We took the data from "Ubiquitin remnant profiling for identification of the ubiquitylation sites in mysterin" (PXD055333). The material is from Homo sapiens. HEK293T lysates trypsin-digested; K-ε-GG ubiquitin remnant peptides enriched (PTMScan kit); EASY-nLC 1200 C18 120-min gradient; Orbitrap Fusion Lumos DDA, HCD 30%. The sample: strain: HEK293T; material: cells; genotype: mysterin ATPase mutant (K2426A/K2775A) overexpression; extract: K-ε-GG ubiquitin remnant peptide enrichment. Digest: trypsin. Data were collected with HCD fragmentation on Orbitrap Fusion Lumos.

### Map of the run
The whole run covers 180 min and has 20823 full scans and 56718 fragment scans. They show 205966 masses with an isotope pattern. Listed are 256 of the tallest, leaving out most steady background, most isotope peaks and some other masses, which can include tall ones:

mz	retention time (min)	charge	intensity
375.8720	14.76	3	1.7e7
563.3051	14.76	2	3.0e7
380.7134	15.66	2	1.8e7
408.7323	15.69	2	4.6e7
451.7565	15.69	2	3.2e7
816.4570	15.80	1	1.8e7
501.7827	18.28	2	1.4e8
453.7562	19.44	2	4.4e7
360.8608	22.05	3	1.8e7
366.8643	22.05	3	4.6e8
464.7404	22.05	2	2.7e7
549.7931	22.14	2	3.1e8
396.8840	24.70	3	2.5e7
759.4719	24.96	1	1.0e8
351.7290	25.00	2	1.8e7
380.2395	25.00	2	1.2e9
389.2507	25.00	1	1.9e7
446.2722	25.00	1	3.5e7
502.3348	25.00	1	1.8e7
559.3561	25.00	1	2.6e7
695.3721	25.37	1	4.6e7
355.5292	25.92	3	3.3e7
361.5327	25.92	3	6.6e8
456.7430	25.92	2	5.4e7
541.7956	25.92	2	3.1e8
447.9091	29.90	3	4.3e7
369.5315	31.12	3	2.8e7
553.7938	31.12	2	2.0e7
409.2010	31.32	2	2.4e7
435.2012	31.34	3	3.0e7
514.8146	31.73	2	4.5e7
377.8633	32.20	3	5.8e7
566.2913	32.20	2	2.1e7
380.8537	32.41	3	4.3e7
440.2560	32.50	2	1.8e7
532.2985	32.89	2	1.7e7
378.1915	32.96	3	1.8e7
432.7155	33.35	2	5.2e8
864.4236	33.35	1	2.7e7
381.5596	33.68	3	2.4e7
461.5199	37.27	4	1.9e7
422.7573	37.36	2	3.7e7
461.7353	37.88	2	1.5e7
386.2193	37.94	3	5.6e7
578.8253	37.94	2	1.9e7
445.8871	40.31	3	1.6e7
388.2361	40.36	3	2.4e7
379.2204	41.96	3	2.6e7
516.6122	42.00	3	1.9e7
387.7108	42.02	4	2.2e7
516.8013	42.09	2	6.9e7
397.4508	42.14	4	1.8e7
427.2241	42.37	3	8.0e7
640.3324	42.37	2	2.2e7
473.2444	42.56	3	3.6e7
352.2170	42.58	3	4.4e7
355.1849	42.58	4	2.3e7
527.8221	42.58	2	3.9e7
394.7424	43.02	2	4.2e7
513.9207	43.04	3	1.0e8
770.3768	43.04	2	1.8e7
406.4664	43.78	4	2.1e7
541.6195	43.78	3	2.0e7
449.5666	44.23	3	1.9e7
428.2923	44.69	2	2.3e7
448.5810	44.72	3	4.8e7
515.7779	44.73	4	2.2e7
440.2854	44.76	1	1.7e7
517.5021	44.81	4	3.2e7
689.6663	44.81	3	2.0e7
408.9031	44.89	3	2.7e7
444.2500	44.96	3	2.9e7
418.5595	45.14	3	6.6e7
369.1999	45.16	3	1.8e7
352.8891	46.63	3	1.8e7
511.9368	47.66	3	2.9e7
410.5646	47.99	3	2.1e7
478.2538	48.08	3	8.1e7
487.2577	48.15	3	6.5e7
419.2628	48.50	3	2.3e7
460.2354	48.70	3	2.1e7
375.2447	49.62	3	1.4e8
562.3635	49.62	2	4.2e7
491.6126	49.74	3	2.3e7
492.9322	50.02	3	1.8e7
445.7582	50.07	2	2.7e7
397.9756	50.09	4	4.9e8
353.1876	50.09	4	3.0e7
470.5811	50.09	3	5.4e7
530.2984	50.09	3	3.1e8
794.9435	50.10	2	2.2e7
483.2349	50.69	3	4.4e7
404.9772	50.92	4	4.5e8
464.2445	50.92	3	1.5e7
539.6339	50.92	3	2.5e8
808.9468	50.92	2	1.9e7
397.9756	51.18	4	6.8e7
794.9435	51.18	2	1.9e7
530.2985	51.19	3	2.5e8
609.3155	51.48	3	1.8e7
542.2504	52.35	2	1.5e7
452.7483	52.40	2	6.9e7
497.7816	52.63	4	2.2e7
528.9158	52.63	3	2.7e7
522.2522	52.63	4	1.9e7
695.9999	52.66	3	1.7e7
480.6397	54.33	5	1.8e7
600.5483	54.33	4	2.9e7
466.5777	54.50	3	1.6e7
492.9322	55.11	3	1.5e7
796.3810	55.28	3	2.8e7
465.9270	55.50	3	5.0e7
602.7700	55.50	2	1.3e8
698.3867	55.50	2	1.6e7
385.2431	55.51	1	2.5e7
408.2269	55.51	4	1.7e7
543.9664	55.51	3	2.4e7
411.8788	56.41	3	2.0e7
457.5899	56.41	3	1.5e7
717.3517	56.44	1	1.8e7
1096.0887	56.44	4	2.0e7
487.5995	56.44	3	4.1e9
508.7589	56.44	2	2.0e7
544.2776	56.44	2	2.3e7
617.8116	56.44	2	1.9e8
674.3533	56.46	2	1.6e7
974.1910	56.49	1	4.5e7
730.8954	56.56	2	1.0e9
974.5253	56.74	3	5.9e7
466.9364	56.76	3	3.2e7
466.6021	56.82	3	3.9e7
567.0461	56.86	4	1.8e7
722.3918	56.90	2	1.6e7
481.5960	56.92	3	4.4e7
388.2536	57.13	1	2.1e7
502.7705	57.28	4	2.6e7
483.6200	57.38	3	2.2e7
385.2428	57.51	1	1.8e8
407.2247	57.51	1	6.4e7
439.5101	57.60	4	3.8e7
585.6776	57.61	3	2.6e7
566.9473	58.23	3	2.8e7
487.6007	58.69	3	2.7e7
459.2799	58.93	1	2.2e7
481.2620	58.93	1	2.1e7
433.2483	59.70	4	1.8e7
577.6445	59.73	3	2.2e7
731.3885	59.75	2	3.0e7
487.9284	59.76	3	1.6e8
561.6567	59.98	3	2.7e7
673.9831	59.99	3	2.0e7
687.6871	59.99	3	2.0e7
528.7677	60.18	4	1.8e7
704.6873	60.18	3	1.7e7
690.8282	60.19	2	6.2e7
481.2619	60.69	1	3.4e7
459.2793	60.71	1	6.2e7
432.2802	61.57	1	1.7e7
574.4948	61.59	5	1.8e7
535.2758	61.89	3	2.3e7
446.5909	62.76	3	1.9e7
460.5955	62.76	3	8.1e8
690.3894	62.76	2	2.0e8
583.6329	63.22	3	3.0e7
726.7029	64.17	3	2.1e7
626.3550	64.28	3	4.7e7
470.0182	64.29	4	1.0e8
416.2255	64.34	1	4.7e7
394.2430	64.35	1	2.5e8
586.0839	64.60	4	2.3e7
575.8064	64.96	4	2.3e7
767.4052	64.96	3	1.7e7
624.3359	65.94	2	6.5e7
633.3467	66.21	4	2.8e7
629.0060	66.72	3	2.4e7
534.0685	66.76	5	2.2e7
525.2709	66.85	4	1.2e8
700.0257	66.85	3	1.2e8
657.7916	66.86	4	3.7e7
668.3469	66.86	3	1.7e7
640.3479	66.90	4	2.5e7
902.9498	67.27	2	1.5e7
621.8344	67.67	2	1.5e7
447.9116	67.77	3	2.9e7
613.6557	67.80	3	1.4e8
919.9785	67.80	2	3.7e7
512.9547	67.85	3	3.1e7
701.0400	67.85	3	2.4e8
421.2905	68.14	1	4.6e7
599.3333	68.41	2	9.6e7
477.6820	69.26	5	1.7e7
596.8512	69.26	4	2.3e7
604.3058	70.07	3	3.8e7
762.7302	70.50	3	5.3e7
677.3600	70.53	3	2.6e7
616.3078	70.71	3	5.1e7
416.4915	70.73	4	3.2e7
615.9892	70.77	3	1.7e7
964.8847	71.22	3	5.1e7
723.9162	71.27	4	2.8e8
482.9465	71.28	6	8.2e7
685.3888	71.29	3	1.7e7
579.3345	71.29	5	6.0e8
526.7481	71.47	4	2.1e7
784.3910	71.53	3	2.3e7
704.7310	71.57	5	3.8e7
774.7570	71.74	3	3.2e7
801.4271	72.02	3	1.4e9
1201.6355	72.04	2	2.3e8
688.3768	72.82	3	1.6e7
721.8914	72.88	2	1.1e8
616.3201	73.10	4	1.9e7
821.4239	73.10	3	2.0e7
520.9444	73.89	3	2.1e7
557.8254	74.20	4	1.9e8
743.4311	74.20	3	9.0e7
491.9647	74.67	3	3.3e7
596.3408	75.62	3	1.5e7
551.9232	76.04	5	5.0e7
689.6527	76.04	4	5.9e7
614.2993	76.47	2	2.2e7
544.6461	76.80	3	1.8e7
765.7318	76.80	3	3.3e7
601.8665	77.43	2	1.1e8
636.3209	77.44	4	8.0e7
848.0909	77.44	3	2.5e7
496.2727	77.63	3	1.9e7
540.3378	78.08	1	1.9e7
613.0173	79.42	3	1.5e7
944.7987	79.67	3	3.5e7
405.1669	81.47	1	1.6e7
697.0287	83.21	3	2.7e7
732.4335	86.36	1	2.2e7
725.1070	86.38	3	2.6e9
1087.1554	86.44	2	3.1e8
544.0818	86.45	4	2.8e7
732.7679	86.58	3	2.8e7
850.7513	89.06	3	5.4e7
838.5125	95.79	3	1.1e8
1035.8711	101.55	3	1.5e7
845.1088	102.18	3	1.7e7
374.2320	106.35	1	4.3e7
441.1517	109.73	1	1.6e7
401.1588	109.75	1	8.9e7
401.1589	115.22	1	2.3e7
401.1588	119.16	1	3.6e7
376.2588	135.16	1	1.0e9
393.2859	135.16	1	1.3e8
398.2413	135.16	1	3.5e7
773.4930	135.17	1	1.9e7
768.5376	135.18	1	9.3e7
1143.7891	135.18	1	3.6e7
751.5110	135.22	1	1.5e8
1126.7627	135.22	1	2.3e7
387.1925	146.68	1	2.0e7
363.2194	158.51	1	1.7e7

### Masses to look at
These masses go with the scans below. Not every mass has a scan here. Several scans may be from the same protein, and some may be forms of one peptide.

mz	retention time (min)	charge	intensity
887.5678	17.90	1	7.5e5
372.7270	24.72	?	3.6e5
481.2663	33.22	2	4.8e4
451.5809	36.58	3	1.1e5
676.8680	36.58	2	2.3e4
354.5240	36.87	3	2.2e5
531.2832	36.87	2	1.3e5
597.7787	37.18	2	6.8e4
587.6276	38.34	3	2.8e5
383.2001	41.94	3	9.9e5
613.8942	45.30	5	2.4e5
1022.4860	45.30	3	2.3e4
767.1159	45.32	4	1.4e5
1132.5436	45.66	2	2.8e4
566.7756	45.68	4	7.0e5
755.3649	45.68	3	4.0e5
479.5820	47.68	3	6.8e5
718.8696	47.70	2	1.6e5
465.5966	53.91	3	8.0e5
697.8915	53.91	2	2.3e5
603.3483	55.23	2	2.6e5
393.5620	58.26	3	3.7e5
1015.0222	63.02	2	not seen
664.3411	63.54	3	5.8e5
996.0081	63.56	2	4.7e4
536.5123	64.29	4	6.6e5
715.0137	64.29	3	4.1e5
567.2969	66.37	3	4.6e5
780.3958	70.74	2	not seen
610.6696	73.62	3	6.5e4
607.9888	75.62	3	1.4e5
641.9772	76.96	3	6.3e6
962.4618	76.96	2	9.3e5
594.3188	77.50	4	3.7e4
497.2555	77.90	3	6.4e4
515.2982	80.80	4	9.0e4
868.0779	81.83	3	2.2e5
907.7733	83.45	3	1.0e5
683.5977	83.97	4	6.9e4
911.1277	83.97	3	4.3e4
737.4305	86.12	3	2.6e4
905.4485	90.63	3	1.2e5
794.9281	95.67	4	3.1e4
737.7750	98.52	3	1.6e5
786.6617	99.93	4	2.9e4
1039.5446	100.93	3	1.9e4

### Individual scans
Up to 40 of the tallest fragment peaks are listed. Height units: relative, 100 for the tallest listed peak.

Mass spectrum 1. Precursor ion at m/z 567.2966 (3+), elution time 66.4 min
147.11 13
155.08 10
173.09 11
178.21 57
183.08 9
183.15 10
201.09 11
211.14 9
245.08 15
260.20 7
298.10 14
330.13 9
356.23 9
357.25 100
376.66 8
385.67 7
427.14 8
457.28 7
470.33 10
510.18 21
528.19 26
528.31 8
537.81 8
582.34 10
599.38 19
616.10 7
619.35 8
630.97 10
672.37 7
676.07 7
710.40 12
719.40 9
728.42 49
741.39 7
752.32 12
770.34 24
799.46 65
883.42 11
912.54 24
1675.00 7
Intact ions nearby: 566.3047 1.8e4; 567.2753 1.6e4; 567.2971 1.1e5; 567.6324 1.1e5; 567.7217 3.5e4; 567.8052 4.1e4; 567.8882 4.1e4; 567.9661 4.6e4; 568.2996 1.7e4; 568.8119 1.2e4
Annotation:
ion	m/z
y1	147.11
a2	173.09
b2-18	183.08
IP-28 internal	183.15
b2	201.09
IP internal	211.14
DE internal	245.08
y2	260.20
b3-18	298.10
AEE internal	330.13
K(gg)L internal	356.23
y3	357.25
b6-18^2	385.67
b4-18	427.14
TK(gg)L internal	457.28
y4	470.33
b5-18	528.19
TK(gg)LA internal	528.31
y5	599.38
y6-18	710.40
y6	728.42
y12-18^2	741.39
b6-18	770.34
y7	799.46
b7-18	883.42
y8	912.54
Best hit: EADETK(gg)LAEEIPLK 99%

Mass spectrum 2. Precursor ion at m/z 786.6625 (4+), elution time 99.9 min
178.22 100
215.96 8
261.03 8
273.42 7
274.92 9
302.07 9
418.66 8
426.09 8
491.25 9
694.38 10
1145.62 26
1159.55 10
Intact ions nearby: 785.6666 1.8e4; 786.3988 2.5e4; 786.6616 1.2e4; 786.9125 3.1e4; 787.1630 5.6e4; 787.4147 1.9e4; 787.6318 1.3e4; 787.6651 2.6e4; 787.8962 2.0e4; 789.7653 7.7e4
Annotation:
ion	m/z
y11^2	694.38
y10	1145.62
b11	1159.55
Best hit: ELASQPDVDGFLVGGASLK(gg)PEFVDIINAK 60%

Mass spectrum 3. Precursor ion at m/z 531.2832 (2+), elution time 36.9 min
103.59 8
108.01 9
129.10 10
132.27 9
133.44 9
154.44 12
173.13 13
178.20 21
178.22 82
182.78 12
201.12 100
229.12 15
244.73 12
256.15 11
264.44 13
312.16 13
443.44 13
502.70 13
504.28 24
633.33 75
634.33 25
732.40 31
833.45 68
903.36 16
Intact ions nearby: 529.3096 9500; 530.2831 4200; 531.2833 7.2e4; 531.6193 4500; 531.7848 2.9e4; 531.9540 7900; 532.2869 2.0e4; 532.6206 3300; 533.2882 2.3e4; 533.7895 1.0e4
Annotation:
ion	m/z
a2	201.12
b2	229.12
b3-18	312.16
y3	504.28
y4	633.33
y5	732.40
y6	833.45
Best hit: DITVESK(gg)R 99%

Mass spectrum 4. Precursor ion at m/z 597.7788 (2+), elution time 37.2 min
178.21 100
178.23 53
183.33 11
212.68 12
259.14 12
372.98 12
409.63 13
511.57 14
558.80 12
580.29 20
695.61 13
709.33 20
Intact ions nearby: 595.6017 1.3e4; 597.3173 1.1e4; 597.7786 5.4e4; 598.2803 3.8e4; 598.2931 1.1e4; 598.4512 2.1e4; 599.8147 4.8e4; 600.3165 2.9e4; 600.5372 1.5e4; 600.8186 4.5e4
Annotation:
ion	m/z
y6	580.29
y7	709.33
Best hit: (ac)-SNK(gg)EGSGGFR 60%

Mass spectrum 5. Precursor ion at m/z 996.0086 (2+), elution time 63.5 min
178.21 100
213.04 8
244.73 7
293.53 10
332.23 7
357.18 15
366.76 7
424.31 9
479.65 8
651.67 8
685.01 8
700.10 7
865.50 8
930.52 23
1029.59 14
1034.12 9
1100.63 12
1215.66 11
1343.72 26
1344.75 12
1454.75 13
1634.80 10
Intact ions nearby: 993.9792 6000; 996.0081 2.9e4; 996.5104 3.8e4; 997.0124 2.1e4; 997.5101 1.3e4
Annotation:
ion	m/z
b3	357.18
y7	930.52
y8	1029.59
y9	1100.63
y10	1215.66
y12	1343.72
y13-17	1454.75
Best hit: IDQYQGADAVGLEEK(gg)IK 90%

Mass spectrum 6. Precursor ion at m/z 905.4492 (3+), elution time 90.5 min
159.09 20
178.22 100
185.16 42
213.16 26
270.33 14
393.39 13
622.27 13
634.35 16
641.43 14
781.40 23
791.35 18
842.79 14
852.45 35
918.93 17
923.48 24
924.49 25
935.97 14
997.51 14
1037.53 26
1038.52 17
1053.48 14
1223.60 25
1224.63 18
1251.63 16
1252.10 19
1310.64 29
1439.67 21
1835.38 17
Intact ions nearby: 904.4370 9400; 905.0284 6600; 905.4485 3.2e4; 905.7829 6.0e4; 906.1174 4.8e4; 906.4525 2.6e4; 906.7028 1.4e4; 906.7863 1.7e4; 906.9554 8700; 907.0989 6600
Annotation:
ion	m/z
imm W	159.09
a2	185.16
b2	213.16
y6	634.35
y7	781.40
y8	852.45
y9	923.48
y9+i	924.49
y18^2	997.51
y10	1037.53
y11	1223.60
y12	1310.64
y13	1439.67
Best hit: VISYEEGK(gg)ALAESWNAAFLESSAK 90%

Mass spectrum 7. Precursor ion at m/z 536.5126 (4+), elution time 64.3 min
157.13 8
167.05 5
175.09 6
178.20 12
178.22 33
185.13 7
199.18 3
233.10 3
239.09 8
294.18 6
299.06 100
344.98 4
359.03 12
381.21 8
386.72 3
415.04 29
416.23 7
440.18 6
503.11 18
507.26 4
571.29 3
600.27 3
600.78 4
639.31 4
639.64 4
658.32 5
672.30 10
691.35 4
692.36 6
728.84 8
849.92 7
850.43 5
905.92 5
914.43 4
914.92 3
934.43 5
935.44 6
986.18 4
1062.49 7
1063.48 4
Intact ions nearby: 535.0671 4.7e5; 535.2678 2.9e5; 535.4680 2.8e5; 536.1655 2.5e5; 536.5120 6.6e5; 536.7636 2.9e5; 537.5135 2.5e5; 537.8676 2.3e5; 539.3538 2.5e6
Annotation:
ion	m/z
a2	157.13
b2	185.13
y2	294.18
y3	381.21
y9^2	600.27
y5	658.32
y11^2	672.30
y12^2	728.84
y13^2	849.92
y14-17^2	905.92
y14^2	914.43
y7	934.43
y7+i	935.44
y8	1062.49
Best hit: IAMEK(gg)LSGHQFENYSFK 99%

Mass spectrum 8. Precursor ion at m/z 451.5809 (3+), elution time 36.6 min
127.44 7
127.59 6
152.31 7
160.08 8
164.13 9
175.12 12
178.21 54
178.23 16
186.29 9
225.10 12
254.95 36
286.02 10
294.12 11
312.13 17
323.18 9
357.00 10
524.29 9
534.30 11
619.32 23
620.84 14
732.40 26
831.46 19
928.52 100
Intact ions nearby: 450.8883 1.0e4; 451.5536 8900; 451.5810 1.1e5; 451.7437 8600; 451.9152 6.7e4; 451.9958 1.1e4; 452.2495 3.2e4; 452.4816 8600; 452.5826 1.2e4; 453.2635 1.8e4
Annotation:
ion	m/z
y1	175.12
SH internal	225.10
SSH-18 internal	294.12
SSH internal	312.13
y8-18^2	524.29
y4	619.32
y5	732.40
y6	831.46
y7	928.52
Best hit: LSSHPVLSK(gg)DR 99%

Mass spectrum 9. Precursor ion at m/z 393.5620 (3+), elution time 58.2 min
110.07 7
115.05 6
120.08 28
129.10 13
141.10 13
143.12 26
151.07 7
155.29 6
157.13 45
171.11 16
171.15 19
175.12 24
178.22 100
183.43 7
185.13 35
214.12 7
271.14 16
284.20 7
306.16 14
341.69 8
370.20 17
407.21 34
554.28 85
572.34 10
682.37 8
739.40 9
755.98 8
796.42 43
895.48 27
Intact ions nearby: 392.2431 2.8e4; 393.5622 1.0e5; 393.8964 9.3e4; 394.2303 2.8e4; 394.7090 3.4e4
Annotation:
ion	m/z
imm F	120.08
AV-28 internal	143.12
a2	157.13
AV internal	171.11
y1	175.12
b2	185.13
b3	284.20
y2	306.16
y3	407.21
y4	554.28
y5	796.42
y6	895.48
Best hit: LAVVK(gg)FTMR 99%

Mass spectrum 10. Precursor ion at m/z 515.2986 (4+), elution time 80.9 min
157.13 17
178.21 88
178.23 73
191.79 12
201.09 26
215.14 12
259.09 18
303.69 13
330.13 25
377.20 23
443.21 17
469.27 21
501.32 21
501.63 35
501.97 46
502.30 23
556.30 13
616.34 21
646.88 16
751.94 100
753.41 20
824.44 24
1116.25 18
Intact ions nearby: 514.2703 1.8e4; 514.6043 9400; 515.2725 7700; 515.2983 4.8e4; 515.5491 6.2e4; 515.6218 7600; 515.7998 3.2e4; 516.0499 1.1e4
Annotation: no assignments
Best hit: not identified

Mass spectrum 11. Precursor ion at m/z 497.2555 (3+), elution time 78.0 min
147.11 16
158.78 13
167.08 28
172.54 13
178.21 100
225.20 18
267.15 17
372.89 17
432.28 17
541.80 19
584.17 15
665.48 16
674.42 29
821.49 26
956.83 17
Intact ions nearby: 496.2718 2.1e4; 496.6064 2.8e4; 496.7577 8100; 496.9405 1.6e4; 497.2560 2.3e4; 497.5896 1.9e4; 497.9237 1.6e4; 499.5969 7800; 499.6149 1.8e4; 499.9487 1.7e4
Annotation:
ion	m/z
y1	147.11
y4	432.28
y9^2	541.80
y5	674.42
y6	821.49
Best hit: EMFGGFFK(gg)SVVK 90%

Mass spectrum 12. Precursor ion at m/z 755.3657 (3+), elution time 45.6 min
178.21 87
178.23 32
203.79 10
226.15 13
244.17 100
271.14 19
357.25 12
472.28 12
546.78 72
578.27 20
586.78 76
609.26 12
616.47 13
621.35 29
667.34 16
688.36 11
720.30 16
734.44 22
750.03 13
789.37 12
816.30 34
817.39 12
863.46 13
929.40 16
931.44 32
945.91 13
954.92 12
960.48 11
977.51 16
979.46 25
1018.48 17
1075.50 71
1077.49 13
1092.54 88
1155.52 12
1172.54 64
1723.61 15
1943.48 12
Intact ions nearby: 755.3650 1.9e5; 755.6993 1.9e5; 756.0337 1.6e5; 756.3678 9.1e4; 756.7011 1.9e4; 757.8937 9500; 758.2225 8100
Annotation:
ion	m/z
y2-18	226.15
y2	244.17
y3	357.25
y4	472.28
b8^2	546.78
y11-17^2	578.27
y11^2	586.78
b4	621.35
b11^2	667.34
y6	688.36
b5	734.44
y7	817.39
b6	863.46
y8	931.44
b16-17^2	945.91
y17^2	954.92
b7-17	960.48
b7	977.51
y9	1018.48
y10	1075.50
b8	1092.54
y11-17	1155.52
y11	1172.54
Best hit: IK(gg)QHLENDPGSNEDTDIPK 99%

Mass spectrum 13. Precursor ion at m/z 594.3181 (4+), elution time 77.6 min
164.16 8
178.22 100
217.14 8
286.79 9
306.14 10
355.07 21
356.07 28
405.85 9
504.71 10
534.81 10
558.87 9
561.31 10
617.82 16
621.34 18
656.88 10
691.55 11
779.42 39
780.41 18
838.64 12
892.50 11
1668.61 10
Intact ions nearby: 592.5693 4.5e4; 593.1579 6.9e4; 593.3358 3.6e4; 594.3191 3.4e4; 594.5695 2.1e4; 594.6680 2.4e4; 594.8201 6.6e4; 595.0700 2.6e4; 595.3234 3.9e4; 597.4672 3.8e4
Annotation:
ion	m/z
b11^2	617.82
y4	621.34
y6	779.42
y7	892.50
Best hit: KNLHVIDLDDATFLSAK(gg)FGR 60%

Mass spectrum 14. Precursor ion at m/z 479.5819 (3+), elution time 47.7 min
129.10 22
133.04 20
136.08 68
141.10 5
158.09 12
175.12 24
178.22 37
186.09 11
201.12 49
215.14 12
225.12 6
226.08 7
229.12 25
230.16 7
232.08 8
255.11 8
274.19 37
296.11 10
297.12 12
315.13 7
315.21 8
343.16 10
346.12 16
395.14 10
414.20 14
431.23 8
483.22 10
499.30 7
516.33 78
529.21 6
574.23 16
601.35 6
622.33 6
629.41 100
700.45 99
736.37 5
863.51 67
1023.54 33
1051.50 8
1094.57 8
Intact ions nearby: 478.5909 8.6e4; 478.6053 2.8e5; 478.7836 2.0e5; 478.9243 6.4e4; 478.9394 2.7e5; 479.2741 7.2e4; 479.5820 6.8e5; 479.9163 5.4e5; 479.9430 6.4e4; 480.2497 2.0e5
Annotation:
ion	m/z
imm C(cam)	133.04
imm Y	136.08
y1-17	158.09
y1	175.12
NA internal	186.09
a2	201.12
b2	229.12
AC(cam) internal	232.08
y2	274.19
ENA-18 internal	297.12
ENA internal	315.13
y4^2	315.21
b3	343.16
NAC(cam) internal	346.12
AC(cam)Y internal	395.14
b4	414.20
y3-17	499.30
y3	516.33
b5	574.23
y4	629.41
y5	700.45
y6	863.51
y7	1023.54
y8	1094.57
Best hit: VENAC(cam)YALK(gg)VR 99%

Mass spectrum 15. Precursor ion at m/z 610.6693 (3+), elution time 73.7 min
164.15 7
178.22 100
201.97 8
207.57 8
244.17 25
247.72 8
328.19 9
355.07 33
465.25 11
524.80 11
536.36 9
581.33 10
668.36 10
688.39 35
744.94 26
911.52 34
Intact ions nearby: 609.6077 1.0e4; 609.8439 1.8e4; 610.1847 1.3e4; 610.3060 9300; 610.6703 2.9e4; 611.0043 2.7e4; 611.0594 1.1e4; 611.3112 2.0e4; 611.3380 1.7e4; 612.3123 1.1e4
Annotation:
ion	m/z
y2	244.17
VID internal	328.19
DVLH internal	465.25
y9^2	524.80
y10^2	581.33
y12^2	688.39
y13^2	744.94
y8	911.52
Best hit: (pyro)-QMVIDVLHPGK(gg)ATVPK 85%

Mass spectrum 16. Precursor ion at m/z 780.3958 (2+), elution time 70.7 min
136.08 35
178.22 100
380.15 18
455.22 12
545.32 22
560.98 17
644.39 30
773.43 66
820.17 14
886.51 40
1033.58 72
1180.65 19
Annotation:
ion	m/z
imm Y	136.08
b3	380.15
y3	545.32
y4	644.39
y5	773.43
y6	886.51
y7	1033.58
y8	1180.65
Best hit: TDYFFLEVQK(gg)R 99%

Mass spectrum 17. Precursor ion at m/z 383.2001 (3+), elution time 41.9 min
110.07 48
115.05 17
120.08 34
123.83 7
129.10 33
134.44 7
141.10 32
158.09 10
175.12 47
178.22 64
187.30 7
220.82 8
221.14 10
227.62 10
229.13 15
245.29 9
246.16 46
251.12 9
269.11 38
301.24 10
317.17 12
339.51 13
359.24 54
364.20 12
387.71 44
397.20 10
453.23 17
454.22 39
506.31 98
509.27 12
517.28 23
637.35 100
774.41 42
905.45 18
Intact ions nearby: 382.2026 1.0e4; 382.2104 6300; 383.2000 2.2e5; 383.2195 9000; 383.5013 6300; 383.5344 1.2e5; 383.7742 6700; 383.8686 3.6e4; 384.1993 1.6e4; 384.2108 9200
Annotation:
ion	m/z
imm H	110.07
imm F	120.08
y1-17	158.09
y1	175.12
y2-17	229.13
y2	246.16
MH internal	269.11
y3	359.24
y6^2	387.71
y7^2	453.23
y4	506.31
y5	637.35
y6	774.41
y7	905.45
Best hit: K(gg)MHMFIAR 99%

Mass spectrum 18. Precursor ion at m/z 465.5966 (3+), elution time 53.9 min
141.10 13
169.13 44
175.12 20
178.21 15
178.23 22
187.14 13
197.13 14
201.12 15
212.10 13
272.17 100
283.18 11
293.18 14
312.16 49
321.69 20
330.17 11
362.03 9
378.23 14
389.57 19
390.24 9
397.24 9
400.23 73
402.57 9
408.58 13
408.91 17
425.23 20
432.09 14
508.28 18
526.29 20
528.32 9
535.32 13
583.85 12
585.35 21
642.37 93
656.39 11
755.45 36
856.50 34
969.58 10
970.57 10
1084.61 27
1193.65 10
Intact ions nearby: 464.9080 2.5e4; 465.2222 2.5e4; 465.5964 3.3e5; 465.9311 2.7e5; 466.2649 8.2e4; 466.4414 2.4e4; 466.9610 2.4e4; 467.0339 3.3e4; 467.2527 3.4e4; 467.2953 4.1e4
Annotation:
ion	m/z
PV-28 internal	169.13
y1	175.12
PV internal	197.13
b3	212.10
y2	272.17
PVD internal	312.16
y4^2	321.69
DLT internal	330.17
y5^2	378.23
y3	400.23
y4	642.37
y5	755.45
y6	856.50
y7	969.58
y7+i	970.57
y8	1084.61
Best hit: GGPVDLTLK(gg)QPR 99%

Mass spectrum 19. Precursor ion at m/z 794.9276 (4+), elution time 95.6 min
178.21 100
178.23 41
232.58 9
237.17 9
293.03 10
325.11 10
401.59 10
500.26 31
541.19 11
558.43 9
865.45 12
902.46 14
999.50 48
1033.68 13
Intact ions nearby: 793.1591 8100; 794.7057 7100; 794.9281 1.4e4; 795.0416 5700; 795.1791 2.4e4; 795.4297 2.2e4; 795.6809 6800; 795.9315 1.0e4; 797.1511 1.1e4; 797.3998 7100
Annotation:
ion	m/z
y8^2	500.26
y7	902.46
y8	999.50
b10	1033.68
Best hit: KLPLAGQVLLK(gg)SGYAFVDYPDQNWAIR 55%; alternatively K(gg)LPLAGQVLLKSGYAFVDYPDQNWAIR 5%
Localization is not certain.

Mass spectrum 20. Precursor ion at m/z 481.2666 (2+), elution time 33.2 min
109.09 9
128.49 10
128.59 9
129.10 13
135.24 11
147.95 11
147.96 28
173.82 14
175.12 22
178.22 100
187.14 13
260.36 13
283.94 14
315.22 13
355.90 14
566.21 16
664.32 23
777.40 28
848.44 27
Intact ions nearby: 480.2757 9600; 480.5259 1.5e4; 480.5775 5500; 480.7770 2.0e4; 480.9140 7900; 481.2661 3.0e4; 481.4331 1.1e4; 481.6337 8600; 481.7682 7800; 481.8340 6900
Annotation:
ion	m/z
y1	175.12
y4	664.32
y5	777.40
y6	848.44
Best hit: IAIK(gg)SC(cam)R 99%

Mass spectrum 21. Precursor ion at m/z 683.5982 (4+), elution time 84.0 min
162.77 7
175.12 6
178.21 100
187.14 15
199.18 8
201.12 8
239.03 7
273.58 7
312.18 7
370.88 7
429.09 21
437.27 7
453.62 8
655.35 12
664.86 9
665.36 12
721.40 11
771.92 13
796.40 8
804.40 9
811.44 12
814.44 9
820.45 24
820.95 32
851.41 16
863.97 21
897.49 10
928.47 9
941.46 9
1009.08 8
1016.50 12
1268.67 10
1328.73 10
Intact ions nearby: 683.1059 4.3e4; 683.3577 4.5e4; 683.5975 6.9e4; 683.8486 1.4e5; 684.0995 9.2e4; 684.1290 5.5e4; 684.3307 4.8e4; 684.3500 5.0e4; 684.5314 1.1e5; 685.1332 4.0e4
Annotation:
ion	m/z
y1	175.12
y2	312.18
y5	655.35
y10^2	664.86
y10^2+i	665.36
y11^2	721.40
y12^2	771.92
y13-18^2	811.44
y13^2	820.45
y13^2+i	820.95
y14^2	863.97
y6	897.49
y10	1328.73
Best hit: FNGEDIDTISPTLGFNIK(gg)TLEHR 90%

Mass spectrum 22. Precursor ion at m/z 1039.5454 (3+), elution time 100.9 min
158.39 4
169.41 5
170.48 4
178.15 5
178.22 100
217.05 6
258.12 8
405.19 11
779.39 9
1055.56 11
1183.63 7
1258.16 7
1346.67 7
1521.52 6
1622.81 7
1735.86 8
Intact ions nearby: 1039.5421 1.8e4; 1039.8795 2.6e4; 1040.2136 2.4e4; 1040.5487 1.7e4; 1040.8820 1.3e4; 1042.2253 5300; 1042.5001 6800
Annotation:
ion	m/z
b2	258.12
b3	405.19
y8	1055.56
y10	1183.63
y11	1346.67
y13	1622.81
Best hit: AWFVVPENEPLVLYIYGAPQDVK(gg)AQR 60%

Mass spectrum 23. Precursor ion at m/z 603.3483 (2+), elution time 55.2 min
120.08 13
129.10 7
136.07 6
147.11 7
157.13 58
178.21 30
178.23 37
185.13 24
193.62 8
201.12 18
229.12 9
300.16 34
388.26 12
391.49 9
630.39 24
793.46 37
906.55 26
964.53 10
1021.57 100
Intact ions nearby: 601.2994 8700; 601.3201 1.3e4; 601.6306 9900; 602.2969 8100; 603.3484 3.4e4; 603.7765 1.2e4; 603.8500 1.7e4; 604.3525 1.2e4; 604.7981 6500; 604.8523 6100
Annotation:
ion	m/z
y1-18	129.10
imm Y	136.07
y1	147.11
a2	157.13
b2	185.13
ID-28 internal	201.12
ID internal	229.12
b3	300.16
y3	388.26
y4	630.39
y5	793.46
y6	906.55
y7	1021.57
Best hit: AIDLYK(gg)QLK 99%

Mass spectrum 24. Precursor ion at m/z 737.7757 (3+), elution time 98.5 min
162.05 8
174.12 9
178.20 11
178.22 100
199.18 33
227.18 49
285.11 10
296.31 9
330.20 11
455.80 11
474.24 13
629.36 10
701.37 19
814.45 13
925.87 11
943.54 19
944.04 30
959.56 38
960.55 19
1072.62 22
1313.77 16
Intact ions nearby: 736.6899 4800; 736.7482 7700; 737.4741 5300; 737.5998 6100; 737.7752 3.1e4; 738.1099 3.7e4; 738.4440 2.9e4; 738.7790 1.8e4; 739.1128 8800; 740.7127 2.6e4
Annotation:
ion	m/z
a2	199.18
b2	227.18
y17^3	629.36
y17^2	943.54
y17^2+i	944.04
y8	959.56
y9	1072.62
y12	1313.77
Best hit: ILVPTQFVGAIIGK(gg)EGLTIK 80%; alternatively ILVPTQFVGAIIGKEGLTIK(gg) 10%
Localization is not certain.

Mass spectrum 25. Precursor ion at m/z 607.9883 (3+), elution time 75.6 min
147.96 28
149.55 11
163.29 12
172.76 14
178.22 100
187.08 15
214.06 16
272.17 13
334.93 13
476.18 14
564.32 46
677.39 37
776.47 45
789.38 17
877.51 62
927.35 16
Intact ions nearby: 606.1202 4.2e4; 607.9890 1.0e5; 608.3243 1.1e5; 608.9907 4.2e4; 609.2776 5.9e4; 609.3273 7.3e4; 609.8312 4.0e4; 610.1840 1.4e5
Annotation:
ion	m/z
b4	476.18
y4	564.32
y5	677.39
y6	776.47
y7	877.51
Best hit: MSQEK(gg)QVTVLELFR 90%

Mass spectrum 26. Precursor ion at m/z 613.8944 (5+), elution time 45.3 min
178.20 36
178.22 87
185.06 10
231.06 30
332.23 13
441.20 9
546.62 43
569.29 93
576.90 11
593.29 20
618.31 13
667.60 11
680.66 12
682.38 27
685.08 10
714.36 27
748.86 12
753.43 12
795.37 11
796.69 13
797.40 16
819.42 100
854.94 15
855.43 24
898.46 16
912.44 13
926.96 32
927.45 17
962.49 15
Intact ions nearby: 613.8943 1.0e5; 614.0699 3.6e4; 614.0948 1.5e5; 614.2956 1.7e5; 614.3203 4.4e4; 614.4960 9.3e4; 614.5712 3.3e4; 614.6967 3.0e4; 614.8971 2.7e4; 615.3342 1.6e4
Annotation:
ion	m/z
DD internal	231.06
y3	332.23
y14^3	546.62
b5	569.29
y11^2	593.29
y17^3	618.31
b6	682.38
y12^2	714.36
y22^3	795.37
b7	797.40
y14^2	819.42
y15^2	854.94
y16^2	898.46
b8	912.44
y17^2	926.96
y18^2	962.49
Best hit: KPEDVLDDDDAGSAPLK(gg)SSGQHQNDKGK 85%

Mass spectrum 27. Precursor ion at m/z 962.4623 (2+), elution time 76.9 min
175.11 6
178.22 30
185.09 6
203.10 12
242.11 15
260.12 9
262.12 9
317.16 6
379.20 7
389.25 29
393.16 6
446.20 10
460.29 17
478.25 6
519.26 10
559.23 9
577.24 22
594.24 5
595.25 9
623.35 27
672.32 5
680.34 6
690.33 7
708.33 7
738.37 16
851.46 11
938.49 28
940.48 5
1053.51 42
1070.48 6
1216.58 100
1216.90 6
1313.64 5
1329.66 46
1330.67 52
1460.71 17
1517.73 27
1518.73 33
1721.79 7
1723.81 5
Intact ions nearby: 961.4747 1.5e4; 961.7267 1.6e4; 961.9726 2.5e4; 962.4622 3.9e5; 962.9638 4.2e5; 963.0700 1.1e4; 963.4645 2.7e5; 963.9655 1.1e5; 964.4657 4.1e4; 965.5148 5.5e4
Annotation:
ion	m/z
a2	175.11
b2-18	185.09
b2	203.10
b3-18	242.11
b3	260.12
GFG internal	262.12
y2	389.25
GFGM internal	393.16
b5-18	446.20
y3	460.29
b6-18	577.24
b6	595.25
y4	623.35
a7	680.34
b7-18	690.33
b7	708.33
y5	738.37
y6	851.46
y7	938.49
y8	1053.51
y9	1216.58
y10	1329.66
y10+i	1330.67
y11	1460.71
y12	1517.73
y12+i	1518.73
Best hit: TTGFGMIYDSLDYAK(gg)K 99%

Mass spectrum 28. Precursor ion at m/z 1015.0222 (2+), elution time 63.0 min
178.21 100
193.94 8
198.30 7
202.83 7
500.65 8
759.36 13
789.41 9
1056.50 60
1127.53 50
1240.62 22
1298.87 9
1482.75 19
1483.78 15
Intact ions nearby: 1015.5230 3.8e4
Annotation:
ion	m/z
y7	759.36
y10	1056.50
y11	1127.53
y12	1240.62
y13	1482.75
Best hit: FAGASIK(gg)IAPAEGPDVSER 90%

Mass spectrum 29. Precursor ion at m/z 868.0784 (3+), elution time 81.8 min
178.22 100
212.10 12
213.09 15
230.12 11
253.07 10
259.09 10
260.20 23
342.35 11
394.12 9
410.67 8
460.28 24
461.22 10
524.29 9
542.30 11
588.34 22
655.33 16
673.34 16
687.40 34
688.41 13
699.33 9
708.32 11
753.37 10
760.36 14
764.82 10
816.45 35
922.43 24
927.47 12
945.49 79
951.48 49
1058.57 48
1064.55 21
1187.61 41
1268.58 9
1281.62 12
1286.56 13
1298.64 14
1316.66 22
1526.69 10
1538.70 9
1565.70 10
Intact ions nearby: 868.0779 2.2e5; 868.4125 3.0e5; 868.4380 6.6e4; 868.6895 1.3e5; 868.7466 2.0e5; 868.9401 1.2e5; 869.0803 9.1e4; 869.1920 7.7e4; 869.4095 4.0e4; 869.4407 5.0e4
Annotation:
ion	m/z
PD internal	213.09
EE internal	259.09
y2	260.20
y4	460.28
K(gg)MS internal	461.22
b4-18	524.29
b4	542.30
y5	588.34
b5-18	655.33
b5	673.34
y6	687.40
b12^2	708.32
b6	760.36
y7	816.45
y8-18	927.47
y8	945.49
y9	1058.57
y10	1187.61
b11-18	1268.58
b11	1286.56
y11-18	1298.64
y11	1316.66
Best hit: EGLK(gg)MSPDEGQEELEEVQAELK 99%

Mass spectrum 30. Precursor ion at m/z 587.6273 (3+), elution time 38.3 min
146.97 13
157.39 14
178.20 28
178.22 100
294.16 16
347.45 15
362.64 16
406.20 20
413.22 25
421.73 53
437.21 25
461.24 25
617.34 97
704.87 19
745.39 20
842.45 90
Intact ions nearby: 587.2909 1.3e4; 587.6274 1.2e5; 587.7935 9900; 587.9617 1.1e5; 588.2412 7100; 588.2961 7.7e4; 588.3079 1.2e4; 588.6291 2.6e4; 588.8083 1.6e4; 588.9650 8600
Annotation:
ion	m/z
y8-17^2	413.22
y8^2	421.73
y4	461.24
y6	617.34
y7	745.39
y8	842.45
Best hit: QQEQK(gg)YPQGVASQR 90%

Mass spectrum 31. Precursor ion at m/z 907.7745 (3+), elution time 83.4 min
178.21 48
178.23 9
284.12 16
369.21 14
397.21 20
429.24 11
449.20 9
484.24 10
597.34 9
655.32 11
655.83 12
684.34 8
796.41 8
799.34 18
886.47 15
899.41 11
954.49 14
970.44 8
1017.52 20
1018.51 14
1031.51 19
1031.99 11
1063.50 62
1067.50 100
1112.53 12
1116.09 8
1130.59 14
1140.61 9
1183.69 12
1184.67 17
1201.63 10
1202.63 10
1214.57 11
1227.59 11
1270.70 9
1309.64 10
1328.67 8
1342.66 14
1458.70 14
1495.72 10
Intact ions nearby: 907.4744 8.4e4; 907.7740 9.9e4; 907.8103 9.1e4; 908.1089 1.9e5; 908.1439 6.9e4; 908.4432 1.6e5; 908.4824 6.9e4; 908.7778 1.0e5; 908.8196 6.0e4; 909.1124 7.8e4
Annotation:
ion	m/z
SVK(gg) internal	429.24
b4	449.20
y12^2	655.32
y9	899.41
y10	970.44
y11	1067.50
y12	1309.64
Best hit: SPYTLDSLYWSVK(gg)PASSSFGSEAK 90%

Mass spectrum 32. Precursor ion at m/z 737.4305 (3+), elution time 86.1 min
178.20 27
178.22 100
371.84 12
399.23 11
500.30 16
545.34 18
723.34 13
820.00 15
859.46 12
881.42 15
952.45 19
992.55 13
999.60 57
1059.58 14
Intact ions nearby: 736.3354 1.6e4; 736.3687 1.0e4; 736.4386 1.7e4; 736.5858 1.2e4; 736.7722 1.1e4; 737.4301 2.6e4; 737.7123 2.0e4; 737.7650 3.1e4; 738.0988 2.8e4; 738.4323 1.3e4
Annotation:
ion	m/z
VGK(gg) internal	399.23
y9^2	500.30
y5	545.34
y14^2	820.00
y17^2	992.55
y9	999.60
Best hit: LLDMVGK(gg)VQIPIMLVGNKK 60%

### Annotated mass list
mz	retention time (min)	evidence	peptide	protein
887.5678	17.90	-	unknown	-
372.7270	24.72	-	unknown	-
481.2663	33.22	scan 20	IAIK(gg)SC(cam)R	CHUK
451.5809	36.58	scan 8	LSSHPVLSK(gg)DR	SNX5
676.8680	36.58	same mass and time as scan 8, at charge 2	LSSHPVLSK(gg)DR	SNX5
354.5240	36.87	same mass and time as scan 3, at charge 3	DITVESK(gg)R	TSNAX
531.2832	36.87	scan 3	DITVESK(gg)R	TSNAX
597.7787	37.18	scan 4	(ac)-SNK(gg)EGSGGFR (uncertain)	TSNAX, if the peptide is right
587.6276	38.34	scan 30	QQEQK(gg)YPQGVASQR	IGF2BP2
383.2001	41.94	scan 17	K(gg)MHMFIAR	ZZEF1
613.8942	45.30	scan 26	KPEDVLDDDDAGSAPLK(gg)SSGQHQNDKGK	BSG
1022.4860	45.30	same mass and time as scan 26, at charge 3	KPEDVLDDDDAGSAPLK(gg)SSGQHQNDKGK	BSG
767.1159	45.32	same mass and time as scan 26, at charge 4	KPEDVLDDDDAGSAPLK(gg)SSGQHQNDKGK	BSG
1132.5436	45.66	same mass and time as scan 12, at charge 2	IK(gg)QHLENDPGSNEDTDIPK	TXNL1
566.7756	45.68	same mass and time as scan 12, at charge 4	IK(gg)QHLENDPGSNEDTDIPK	TXNL1
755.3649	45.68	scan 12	IK(gg)QHLENDPGSNEDTDIPK	TXNL1
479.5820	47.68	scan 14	VENAC(cam)YALK(gg)VR	TSNAX
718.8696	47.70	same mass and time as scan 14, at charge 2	VENAC(cam)YALK(gg)VR	TSNAX
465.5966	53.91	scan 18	GGPVDLTLK(gg)QPR	CHUK
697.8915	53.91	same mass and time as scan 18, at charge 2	GGPVDLTLK(gg)QPR	CHUK
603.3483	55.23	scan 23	AIDLYK(gg)QLK	CHUK
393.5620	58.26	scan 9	LAVVK(gg)FTMR	TXNL1
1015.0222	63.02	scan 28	FAGASIK(gg)IAPAEGPDVSER	IGF2BP2
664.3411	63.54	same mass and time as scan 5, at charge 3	IDQYQGADAVGLEEK(gg)IK	TXNL1
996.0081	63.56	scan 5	IDQYQGADAVGLEEK(gg)IK	TXNL1
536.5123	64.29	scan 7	IAMEK(gg)LSGHQFENYSFK	IGF2BP2
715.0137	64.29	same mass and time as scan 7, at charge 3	IAMEK(gg)LSGHQFENYSFK	IGF2BP2
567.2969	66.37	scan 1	EADETK(gg)LAEEIPLK	IGF2BP2
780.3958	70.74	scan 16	TDYFFLEVQK(gg)R	ZZEF1
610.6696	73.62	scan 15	(pyro)-QMVIDVLHPGK(gg)ATVPK	RPS24
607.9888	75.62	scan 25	MSQEK(gg)QVTVLELFR	SLC2A3 (or a close relative)
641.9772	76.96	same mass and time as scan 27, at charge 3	TTGFGMIYDSLDYAK(gg)K	RPS24
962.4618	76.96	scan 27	TTGFGMIYDSLDYAK(gg)K	RPS24
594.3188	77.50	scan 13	KNLHVIDLDDATFLSAK(gg)FGR (uncertain)	ARL14EP, if the peptide is right
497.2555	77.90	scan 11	EMFGGFFK(gg)SVVK	SNX5
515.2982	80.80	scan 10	unknown	-
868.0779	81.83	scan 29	EGLK(gg)MSPDEGQEELEEVQAELK	TMEM165
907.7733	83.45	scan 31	SPYTLDSLYWSVK(gg)PASSSFGSEAK	LAS1L
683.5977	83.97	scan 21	FNGEDIDTISPTLGFNIK(gg)TLEHR	ARL2
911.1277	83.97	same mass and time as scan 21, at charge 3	FNGEDIDTISPTLGFNIK(gg)TLEHR	ARL2
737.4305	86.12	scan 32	LLDMVGK(gg)VQIPIMLVGNKK (uncertain)	RHEB, if the peptide is right
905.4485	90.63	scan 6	VISYEEGK(gg)ALAESWNAAFLESSAK	RHEB
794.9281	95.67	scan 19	KLPLAGQVLLK(gg)SGYAFVDYPDQNWAIR (uncertain)	IGF2BP2, if the peptide is right
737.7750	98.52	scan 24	ILVPTQFVGAIIGK(gg)EGLTIK (site uncertain)	IGF2BP2
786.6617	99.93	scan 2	ELASQPDVDGFLVGGASLK(gg)PEFVDIINAK (uncertain)	TPI1, if the peptide is right
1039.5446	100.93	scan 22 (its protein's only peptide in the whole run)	AWFVVPENEPLVLYIYGAPQDVK(gg)AQR (uncertain)	FGD1, if the peptide is right (rests on one peptide)

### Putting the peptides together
- Scans 1, 7, 24, 28 and 30: 5 peptides of Insulin-like growth factor 2 mRNA-binding protein 2 (IGF2BP2, Q9Y6M1). These scans cover residues 135-151, 198-217, 265-278, 456-474 and 584-597 of its 599 residues. Scan 19 may belong here too.
- Scans 3 and 14: 2 peptides of Translin-associated protein X (TSNAX, Q99598). These scans cover residues 62-69 and 253-263 of its 290 residues. Scan 4 may belong here too.
- Scans 5, 9 and 12: 3 peptides of Thioredoxin-like protein 1 (TXNL1, O43396). These scans cover residues 24-32 and 88-121 of its 289 residues.
- Scans 8 and 11: 2 peptides of Sorting nexin-5 (SNX5, Q9Y5X3). These scans cover residues 150-160 and 181-192 of its 404 residues.
- Scans 15 and 27: 2 peptides of Small ribosomal subunit protein eS24 (RPS24, P62847). These scans cover residues 22-37 and 69-84 of its 133 residues.
- Scans 16 and 17: 2 peptides of Zinc finger ZZ-type and EF-hand domain-containing protein 1 (ZZEF1, O43149). These scans cover residues 1765-1772 and 2492-2502 of its 2961 residues.
- Scans 18, 20 and 23: 3 peptides of Inhibitor of nuclear factor kappa-B kinase subunit alpha (CHUK, O15111). These scans cover residues 41-47, 288-299 and 564-572 of its 745 residues.